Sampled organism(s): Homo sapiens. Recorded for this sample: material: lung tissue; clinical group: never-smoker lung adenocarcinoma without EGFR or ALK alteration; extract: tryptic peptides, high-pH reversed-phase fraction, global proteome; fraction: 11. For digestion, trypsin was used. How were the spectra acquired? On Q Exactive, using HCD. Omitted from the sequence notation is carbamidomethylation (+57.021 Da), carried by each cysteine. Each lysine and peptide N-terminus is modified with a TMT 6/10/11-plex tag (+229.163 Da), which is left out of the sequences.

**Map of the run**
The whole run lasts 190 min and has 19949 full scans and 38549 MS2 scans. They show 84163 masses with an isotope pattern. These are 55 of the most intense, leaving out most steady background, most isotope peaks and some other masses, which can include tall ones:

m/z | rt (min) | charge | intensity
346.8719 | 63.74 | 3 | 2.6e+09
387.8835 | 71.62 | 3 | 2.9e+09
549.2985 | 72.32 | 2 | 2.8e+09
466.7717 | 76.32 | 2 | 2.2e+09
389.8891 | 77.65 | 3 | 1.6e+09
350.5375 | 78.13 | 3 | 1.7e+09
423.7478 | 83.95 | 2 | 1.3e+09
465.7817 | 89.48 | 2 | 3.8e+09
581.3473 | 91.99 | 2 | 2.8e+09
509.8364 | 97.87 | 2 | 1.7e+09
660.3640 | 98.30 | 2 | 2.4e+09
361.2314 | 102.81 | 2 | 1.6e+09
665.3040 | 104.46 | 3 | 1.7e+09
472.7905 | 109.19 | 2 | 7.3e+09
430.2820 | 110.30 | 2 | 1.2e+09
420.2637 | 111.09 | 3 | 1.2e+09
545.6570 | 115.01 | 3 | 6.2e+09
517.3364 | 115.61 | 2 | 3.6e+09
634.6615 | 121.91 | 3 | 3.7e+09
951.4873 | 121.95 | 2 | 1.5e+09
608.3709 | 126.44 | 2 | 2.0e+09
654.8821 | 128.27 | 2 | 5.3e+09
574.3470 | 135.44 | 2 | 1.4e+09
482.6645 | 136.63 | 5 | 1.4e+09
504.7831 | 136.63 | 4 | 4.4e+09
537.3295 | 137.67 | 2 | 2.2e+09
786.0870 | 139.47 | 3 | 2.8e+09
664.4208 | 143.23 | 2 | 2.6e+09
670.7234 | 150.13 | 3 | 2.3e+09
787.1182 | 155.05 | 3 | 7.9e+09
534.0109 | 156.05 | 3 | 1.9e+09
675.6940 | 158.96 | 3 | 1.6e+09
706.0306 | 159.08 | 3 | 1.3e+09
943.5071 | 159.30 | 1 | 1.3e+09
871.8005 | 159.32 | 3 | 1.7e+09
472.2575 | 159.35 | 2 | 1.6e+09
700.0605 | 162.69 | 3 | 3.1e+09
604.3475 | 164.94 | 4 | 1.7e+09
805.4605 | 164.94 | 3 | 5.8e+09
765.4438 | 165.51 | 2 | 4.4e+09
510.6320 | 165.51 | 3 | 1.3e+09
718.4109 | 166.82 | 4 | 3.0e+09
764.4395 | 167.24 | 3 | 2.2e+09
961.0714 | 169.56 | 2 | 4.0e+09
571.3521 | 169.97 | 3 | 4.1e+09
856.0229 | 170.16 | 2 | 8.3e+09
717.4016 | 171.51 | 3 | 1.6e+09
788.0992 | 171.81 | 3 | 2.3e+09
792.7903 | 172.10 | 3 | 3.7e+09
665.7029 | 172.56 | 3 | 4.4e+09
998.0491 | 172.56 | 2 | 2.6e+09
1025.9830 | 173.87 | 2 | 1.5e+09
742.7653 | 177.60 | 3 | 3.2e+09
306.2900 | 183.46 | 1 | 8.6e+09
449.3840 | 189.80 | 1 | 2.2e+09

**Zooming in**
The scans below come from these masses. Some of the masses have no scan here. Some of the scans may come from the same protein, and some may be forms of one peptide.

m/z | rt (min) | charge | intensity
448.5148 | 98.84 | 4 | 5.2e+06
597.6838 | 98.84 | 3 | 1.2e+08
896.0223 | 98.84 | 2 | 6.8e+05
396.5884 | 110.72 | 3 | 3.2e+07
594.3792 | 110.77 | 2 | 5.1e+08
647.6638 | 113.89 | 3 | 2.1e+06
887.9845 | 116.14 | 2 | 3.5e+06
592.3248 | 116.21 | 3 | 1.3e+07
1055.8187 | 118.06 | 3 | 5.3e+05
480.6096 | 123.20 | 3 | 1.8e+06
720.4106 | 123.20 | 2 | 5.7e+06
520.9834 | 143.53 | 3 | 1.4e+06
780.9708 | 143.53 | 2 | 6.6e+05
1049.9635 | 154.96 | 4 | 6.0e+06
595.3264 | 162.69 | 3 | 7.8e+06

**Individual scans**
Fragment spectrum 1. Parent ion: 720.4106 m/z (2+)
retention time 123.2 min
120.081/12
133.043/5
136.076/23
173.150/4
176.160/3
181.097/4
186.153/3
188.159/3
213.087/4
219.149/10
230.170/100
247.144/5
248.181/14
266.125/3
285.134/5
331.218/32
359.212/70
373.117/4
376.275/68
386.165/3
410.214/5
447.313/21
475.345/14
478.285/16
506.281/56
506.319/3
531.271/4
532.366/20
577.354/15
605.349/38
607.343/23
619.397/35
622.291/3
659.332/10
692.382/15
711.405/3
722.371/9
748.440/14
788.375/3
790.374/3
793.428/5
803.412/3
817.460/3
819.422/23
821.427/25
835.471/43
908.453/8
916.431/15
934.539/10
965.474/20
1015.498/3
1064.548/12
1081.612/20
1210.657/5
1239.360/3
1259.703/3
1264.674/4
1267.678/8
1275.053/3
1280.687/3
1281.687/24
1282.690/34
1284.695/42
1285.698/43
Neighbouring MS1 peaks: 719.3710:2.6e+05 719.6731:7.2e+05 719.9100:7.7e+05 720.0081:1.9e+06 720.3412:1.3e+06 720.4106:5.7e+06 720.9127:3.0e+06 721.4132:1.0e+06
Annotation: 376.28 y(1) +K, 475.35 y(2) +V, 532.37 y(3) +G, 619.40 y(4) +S, 748.44 y(5) +E, 835.47 y(6) +S, 934.54 y(7) +V, 1081.61 y(8) +F, 359.21 b(1) +E, 506.28 b(2) +F, 605.35 b(3) +V, 692.38 b(4) +S, 821.43 b(5) +E, 908.45 b(6) +S, 965.47 b(7) +G, 1064.55 b(8) +V, 817.46 y(6)-H2O, 803.41 b(5)-H2O, 331.22 a(1), 478.29 a(2), 577.35 a(3), 793.43 a(5), 711.41 p-H2O 2+, 219.15 internal FV-CO, 247.14 internal FV, 120.08 immonium F, 230.17 whole tag
Hits: {"EFVSESGVK": 0.99}
From: Zinc finger protein 512 (ZNF512, Q96ME7)

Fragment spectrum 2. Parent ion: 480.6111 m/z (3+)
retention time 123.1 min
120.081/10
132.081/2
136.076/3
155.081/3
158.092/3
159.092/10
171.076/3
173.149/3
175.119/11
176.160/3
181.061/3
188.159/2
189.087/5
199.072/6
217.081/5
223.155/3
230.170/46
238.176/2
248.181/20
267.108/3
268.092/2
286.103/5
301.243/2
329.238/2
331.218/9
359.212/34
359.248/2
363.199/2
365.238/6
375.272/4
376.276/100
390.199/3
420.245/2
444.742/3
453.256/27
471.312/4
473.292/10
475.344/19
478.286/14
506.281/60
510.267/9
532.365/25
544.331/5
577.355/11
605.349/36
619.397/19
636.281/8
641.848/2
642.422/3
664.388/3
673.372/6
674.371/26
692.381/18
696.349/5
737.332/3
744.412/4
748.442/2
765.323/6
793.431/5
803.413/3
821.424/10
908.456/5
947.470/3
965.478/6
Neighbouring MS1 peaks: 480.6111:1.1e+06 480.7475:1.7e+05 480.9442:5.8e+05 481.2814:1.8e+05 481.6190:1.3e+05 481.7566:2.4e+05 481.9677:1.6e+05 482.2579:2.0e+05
The same neutral mass as scan 1, at another charge and at about the same time. Shared peaks include that scan's b(5), b(6), b(7), y(1), y(2), y(3), y(4) and y(5).
Annotation: 376.28 y(1) +K, 475.34 y(2) +V, 238.18 y(2) 2+, 532.37 y(3) +G, 619.40 y(4) +S, 748.44 y(5) +E, 359.21 b(1) +E, 506.28 b(2) +F, 605.35 b(3) +V, 692.38 b(4) +S, 821.42 b(5) +E, 908.46 b(6) +S, 965.48 b(7) +G, 359.25 y(1)-NH3, 674.37 b(4)-H2O, 803.41 b(5)-H2O, 947.47 b(7)-H2O, 331.22 a(1), 478.29 a(2), 577.36 a(3), 664.39 a(4), 793.43 a(5), 189.09 internal SE-CO, 199.07 internal SE-H2O, 217.08 internal SE, 120.08 immonium F, 230.17 whole tag
Hits: {"EFVSESGVK": 0.99}
From: Zinc finger protein 512 (ZNF512, Q96ME7)

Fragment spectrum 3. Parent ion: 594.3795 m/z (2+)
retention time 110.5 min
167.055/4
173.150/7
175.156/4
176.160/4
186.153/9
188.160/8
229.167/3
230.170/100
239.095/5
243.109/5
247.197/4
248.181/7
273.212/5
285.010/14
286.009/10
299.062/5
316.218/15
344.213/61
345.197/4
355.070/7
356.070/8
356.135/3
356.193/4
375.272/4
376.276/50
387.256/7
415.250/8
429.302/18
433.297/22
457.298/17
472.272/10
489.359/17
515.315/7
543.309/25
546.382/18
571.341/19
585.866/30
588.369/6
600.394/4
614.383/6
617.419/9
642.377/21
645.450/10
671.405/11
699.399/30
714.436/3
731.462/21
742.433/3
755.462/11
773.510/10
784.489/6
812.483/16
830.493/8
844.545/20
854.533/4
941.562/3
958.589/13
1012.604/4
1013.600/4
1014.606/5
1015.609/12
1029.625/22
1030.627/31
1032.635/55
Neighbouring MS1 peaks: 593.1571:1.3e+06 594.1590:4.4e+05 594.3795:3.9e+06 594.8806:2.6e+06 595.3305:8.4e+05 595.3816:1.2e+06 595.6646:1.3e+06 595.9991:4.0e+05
Annotation: 376.28 y(1) +K, 433.30 y(2) +G, 546.38 y(3) +I, 645.45 y(4) +V, 773.51 y(6) +GA, 387.26 y(6) 2+, 844.55 y(7) +A, 344.21 b(1) +N, 415.25 b(2) +A, 472.27 b(3) +G, 543.31 b(4) +A, 642.38 b(5) +V, 755.46 b(6) +I, 812.48 b(7) +G, 316.22 a(1), 515.32 a(4), 614.38 a(5), 784.49 a(7), 585.87 p-NH3 2+, 230.17 whole tag
Hits: {"NAGAVIGK": 0.99}
From: Heterogeneous nuclear ribonucleoprotein K (HNRNPK, P61978)

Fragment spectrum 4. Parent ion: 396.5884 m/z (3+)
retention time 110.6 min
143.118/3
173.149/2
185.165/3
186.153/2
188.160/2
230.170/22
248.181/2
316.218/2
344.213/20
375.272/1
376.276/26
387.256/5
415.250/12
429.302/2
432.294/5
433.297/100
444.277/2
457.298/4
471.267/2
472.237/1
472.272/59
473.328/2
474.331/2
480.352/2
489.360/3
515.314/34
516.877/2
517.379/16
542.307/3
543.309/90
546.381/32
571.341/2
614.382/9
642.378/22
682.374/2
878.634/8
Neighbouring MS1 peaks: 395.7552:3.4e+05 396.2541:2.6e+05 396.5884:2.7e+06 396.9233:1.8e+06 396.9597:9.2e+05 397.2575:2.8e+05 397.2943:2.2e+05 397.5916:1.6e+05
Same neutral mass as scan 3, in a different charge state and at about the same time. Shared peaks include scan 3's b(2), b(3), b(4), b(5), y(1), y(2), y(3) and y(6) 2+.
Annotation: 376.28 y(1) +K, 433.30 y(2) +G, 546.38 y(3) +I, 387.26 y(6) 2+ +GAV, 344.21 b(1) +N, 415.25 b(2) +A, 472.27 b(3) +G, 543.31 b(4) +A, 642.38 b(5) +V, 316.22 a(1), 444.28 a(3), 515.31 a(4), 614.38 a(5), 230.17 whole tag
Hits: {"NAGAVIGK": 0.99}
From: Heterogeneous nuclear ribonucleoprotein K (HNRNPK, P61978)

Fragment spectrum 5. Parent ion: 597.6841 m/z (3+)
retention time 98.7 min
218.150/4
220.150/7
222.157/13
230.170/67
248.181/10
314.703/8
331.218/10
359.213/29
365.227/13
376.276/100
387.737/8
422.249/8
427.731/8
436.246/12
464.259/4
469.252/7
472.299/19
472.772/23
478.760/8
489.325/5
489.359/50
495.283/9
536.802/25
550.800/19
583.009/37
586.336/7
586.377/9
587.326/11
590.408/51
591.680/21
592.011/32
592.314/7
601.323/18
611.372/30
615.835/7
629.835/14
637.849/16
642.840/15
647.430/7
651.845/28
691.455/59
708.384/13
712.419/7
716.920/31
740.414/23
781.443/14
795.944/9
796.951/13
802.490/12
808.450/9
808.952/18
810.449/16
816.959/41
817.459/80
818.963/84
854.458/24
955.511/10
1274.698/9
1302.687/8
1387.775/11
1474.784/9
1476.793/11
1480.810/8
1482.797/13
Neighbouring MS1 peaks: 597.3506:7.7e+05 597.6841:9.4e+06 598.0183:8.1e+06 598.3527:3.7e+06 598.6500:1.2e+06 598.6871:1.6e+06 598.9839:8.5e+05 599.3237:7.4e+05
Annotation: 376.28 y(1) +K, 489.36 y(2) +I, 590.41 y(3) +T, 691.46 y(4) +T, 716.92 y(10) 2+, 359.21 b(1) +E, 472.30 b(2) +L, 314.70 b(3) 2+ +R, 436.25 b(5) 2+ +EN, 550.80 b(7) 2+ +TQ, 601.32 b(8) 2+ +T, 1302.69 b(9) +T, 651.85 b(9) 2+, 708.38 b(10) 2+ +I, 802.49 y(5)-NH3, 611.37 b(3)-NH3, 740.41 b(4)-NH3, 854.46 b(5)-NH3, 427.73 b(5)-NH3 2+, 955.51 b(6)-NH3, 592.31 b(8)-H2O 2+, 642.84 b(9)-H2O 2+, 331.22 a(1), 1274.70 a(9), 591.68 p-H2O 3+, 592.01 p-NH3 3+, 230.17 whole tag
Hits: {"ELRENTQTTIK": 0.99}
From: Heterogeneous nuclear ribonucleoprotein K (HNRNPK, P61978)

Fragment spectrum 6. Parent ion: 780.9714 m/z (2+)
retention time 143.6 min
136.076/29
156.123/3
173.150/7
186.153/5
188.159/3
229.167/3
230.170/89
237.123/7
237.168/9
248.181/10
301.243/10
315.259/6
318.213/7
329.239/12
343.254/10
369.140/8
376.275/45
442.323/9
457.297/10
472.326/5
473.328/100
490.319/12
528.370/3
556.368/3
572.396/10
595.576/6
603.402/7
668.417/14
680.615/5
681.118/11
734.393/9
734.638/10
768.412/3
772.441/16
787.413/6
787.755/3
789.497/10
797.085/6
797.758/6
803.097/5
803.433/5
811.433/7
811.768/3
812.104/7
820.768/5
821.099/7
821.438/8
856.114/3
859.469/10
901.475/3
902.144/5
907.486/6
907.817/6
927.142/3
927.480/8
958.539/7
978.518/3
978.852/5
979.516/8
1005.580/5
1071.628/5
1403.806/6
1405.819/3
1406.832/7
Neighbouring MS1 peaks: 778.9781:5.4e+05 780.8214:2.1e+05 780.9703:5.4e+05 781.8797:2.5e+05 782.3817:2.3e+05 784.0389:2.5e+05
Annotation: 376.28 y(1) +K, 490.32 y(2) +N, 603.40 y(3) +I, 789.50 y(5) +SV, 1005.58 y(7) +TD, 343.25 b(1) +L, 457.30 b(2) +N, 556.37 b(3) +V, 772.44 b(5) +TD, 859.47 b(6) +S, 958.54 b(7) +V, 1071.63 b(8) +I, 315.26 a(1), 528.37 a(3), 230.17 whole tag
Hits: {"LNVTDSVINK": 0.99}
From: Serine/threonine-protein kinase RIO1 (RIOK1, Q9BRS2)

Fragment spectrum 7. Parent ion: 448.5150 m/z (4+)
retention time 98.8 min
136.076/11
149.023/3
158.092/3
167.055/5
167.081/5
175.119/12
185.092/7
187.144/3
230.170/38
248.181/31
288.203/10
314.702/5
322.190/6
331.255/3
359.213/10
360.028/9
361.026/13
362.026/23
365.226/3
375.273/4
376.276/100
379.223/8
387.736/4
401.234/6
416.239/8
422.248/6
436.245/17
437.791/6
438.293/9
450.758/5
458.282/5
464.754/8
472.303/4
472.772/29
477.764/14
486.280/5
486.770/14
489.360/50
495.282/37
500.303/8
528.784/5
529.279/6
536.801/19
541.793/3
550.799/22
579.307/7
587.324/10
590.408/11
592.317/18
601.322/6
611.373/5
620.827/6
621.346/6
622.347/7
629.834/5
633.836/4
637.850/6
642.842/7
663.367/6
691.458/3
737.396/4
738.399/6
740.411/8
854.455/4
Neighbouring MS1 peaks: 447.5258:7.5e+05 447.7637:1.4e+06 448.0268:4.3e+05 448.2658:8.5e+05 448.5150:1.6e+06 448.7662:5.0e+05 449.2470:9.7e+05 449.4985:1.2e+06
The same neutral mass as scan 5, in a different charge state and at about the same time. The peaks in common include that scan's b(3) 2+, b(5) 2+, b(7) 2+, b(8) 2+, y(1), y(2), y(3) and y(4).
Annotation: 376.28 y(1) +K, 489.36 y(2) +I, 590.41 y(3) +T, 691.46 y(4) +T, 359.21 b(1) +E, 314.70 b(3) 2+ +LR, 379.22 b(4) 2+ +E, 436.25 b(5) 2+ +N, 486.77 b(6) 2+ +T, 550.80 b(7) 2+ +Q, 601.32 b(8) 2+ +T, 611.37 b(3)-NH3, 740.41 b(4)-NH3, 854.46 b(5)-NH3, 477.76 b(6)-H2O 2+, 541.79 b(7)-H2O 2+, 592.32 b(8)-H2O 2+, 642.84 b(9)-H2O 2+, 230.17 whole tag
Hits: {"ELRENTQTTIK": 0.99}
From: Heterogeneous nuclear ribonucleoprotein K (HNRNPK, P61978)

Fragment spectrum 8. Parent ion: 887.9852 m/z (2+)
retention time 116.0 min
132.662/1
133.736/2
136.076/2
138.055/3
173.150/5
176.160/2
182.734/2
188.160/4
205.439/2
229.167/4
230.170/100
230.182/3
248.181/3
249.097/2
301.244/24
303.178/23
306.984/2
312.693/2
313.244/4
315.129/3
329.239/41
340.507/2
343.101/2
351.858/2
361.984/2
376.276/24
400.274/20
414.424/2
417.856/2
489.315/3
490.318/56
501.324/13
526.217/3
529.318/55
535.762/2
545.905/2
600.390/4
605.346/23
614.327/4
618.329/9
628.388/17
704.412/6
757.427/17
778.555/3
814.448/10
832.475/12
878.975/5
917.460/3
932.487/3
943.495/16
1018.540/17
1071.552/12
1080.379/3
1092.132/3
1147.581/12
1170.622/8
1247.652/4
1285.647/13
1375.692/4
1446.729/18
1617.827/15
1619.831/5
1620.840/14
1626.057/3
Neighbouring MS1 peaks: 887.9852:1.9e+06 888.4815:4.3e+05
Annotation: 376.28 y(1) +K, 490.32 y(2) +N, 605.35 y(3) +D, 704.41 y(4) +V, 832.48 y(5) +Q, 1018.54 y(7) +GE, 1147.58 y(8) +E, 1375.69 y(10) +EV, 1446.73 y(11) +A, 329.24 b(1) +V, 400.27 b(2) +A, 529.32 b(3) +E, 628.39 b(4) +V, 757.43 b(5) +E, 814.45 b(6) +G, 943.50 b(7) +E, 1071.55 b(8) +Q, 1170.62 b(9) +V, 1285.65 b(10) +D, 301.24 a(1), 501.32 a(3), 600.39 a(4), 878.98 p-H2O 2+, 315.13 internal GEQ, 230.17 whole tag
Hits: {"VAEVEGEQVDNK": 0.99}
From: Mitochondrial proton/calcium exchanger protein (LETM1, O95202)

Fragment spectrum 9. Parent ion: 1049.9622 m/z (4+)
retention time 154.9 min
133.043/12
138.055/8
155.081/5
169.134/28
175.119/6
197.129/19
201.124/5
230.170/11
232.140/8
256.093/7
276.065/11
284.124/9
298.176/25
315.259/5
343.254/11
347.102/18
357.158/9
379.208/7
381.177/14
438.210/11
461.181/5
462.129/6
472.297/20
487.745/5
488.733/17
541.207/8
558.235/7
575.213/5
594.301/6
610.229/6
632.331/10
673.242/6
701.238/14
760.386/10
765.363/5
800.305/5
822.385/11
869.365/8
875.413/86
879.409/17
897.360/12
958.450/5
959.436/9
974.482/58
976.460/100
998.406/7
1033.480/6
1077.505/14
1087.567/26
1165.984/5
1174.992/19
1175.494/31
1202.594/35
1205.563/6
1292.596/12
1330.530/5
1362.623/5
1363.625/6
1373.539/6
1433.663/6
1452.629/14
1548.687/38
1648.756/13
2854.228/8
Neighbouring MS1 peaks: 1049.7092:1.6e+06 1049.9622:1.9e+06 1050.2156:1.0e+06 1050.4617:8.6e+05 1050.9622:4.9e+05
Annotation: 175.12 y(1) +R, 232.14 y(2) +G, 379.21 y(3) +F, 594.30 y(5) +TN, 765.36 y(7) +GN, 822.39 y(8) +G, 879.41 y(9) +G, 976.46 y(10) +P, 488.73 y(10) 2+, 1077.51 y(11) +T, 1205.56 y(12) +Q, 1292.60 y(13) +S, 1452.63 y(14) +C, 1648.76 y(16) +PV, 1174.99 y(22) 2+, 343.25 b(1) +I, 472.30 b(2) +E, 632.33 b(3) +C, 760.39 b(4) +Q, 875.41 b(5) +D, 974.48 b(6) +V, 1087.57 b(7) +L, 1202.59 b(8) +D, 1362.62 b(9) +C, 1433.66 b(10) +A, 1548.69 b(11) +D, 958.45 y(10)-H2O, 959.44 y(10)-NH3, 1165.98 y(22)-H2O 2+, 315.26 a(1), 155.08 internal PG, 169.13 internal PV-CO, 197.13 internal PV, 201.12 internal VT, 276.07 internal DC, 284.12 internal ADP, 298.18 internal PVT, 347.10 internal DCA, 357.16 internal CPV, 381.18 internal PPGE, 462.13 internal DCAD, 541.21 internal PPGEC, 701.24 internal PPGECC, 133.04 immonium C(cam), 230.17 whole tag, 1175.49 y(22) 2+ isotope, 1363.63 b(9) isotope
Hits: {"IECQDVLDCADPVTPPGECCPVCSQTPGGGNTNFGR picked at isotope +3": 0.99}
From: Collagen alpha-2(V) chain (COL5A2, P05997)

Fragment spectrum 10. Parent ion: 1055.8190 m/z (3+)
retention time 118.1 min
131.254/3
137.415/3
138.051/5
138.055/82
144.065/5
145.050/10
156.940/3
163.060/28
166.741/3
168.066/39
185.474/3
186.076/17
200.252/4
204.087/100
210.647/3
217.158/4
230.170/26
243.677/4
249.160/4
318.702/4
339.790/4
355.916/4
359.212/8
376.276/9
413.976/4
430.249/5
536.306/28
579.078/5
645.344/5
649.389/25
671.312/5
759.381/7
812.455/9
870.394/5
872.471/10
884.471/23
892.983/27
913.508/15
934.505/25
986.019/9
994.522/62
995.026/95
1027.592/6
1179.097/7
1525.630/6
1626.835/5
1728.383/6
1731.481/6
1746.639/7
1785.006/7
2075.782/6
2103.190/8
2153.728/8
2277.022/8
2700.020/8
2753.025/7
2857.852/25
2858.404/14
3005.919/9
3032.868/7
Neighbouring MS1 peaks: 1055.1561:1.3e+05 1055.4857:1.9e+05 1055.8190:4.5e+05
Annotation: 376.28 y(1) +K, 536.31 y(2) +C, 649.39 y(3) +I, 812.46 y(4) +Y, 913.51 y(5) +T, 359.21 b(1) +E, 430.25 b(2) +A, 645.34 b(4) +SQ, 759.38 b(5) +N, 872.47 b(6) +I, 138.06 HexNAc fragment oxonium, 144.07 HexNAc fragment oxonium, 168.07 HexNAc-2H2O oxonium, 186.08 HexNAc-H2O oxonium, 204.09 HexNAc oxonium, 892.98 Y0 2+, 994.52 Y1 2+, 230.17 whole tag, 995.03 Y1 2+ isotope
Hits: {"EASQN[Glycan:HexNAc2Hex6]ITYICK picked at isotope +2": 0.90}
From: Collagen alpha-2(V) chain (COL5A2, P05997)

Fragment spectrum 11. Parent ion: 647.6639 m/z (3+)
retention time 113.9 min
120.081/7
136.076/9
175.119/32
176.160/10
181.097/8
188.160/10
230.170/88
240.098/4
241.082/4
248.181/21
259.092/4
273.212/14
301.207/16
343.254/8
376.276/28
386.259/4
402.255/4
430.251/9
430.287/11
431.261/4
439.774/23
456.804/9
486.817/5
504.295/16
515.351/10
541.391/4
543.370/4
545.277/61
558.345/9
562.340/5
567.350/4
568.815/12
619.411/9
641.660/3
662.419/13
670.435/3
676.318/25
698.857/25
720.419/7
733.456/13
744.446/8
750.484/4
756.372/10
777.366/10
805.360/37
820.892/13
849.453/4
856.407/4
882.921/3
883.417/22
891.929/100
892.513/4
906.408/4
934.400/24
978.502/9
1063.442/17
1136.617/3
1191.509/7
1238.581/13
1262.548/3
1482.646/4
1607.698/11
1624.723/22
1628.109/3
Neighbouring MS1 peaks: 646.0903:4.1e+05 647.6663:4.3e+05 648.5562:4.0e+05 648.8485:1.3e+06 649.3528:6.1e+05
Annotation: 175.12 y(1) +R, 750.48 y(4) +AFK, 439.77 y(5) 2+ +Q, 504.30 y(6) 2+ +E, 1136.62 y(7) +E, 568.82 y(7) 2+, 698.86 y(9) 2+ +ME, 756.37 y(10) 2+ +D, 820.89 y(11) 2+ +E, 301.21 b(1) +A, 430.25 b(2) +E, 545.28 b(3) +D, 676.32 b(4) +M, 805.36 b(5) +E, 934.40 b(6) +E, 1063.44 b(7) +E, 1191.51 b(8) +Q, 1262.55 b(9) +A, 515.35 y(2)-NH3, 662.42 y(3)-NH3, 733.46 y(4)-NH3, 431.26 y(5)-NH3 2+, 273.21 a(1), 402.26 a(2), 777.37 a(5), 906.41 a(6), 641.66 p-H2O 3+, 241.08 internal EE-H2O, 259.09 internal EE, 120.08 immonium F, 230.17 whole tag
Hits: {"AEDMEEEQAFKR": 0.99}
From: Heterogeneous nuclear ribonucleoprotein K (HNRNPK, P61978)

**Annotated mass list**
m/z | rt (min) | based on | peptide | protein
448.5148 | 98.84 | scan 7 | ELRENTQTTIK | HNRNPK
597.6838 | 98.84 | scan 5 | ELRENTQTTIK | HNRNPK
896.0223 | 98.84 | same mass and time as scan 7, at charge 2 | ELRENTQTTIK | HNRNPK
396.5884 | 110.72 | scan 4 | NAGAVIGK | HNRNPK
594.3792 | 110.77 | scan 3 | NAGAVIGK | HNRNPK
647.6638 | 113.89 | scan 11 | AEDMEEEQAFKR | HNRNPK
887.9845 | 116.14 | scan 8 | VAEVEGEQVDNK | LETM1
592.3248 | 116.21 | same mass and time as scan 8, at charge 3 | VAEVEGEQVDNK | LETM1
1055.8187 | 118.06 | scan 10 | EASQN[Glycan:HexNAc2Hex6]ITYICK picked at isotope +2 | COL5A2
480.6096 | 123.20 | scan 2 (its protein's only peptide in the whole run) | EFVSESGVK | ZNF512 (rests on one peptide)
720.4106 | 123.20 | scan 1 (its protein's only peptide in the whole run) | EFVSESGVK | ZNF512 (rests on one peptide)
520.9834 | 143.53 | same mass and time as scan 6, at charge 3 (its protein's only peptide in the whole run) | LNVTDSVINK | RIOK1 (rests on one peptide)
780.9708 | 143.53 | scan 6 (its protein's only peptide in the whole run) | LNVTDSVINK | RIOK1 (rests on one peptide)
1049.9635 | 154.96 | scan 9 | IECQDVLDCADPVTPPGECCPVCSQTPGGGNTNFGR picked at isotope +3 | COL5A2
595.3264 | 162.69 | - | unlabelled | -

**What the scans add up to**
- Scans 3, 4, 5, 7 and 11: 3 peptides of Heterogeneous nuclear ribonucleoprotein K (HNRNPK, P61978). These scans cover residues 24-35, 53-60 and 169-179 of its 463 residues.
- Scans 9 and 10: 2 peptides of Collagen alpha-2(V) chain (COL5A2, P05997). These scans cover residues 74-109 and 1396-1406 of its 1499 residues.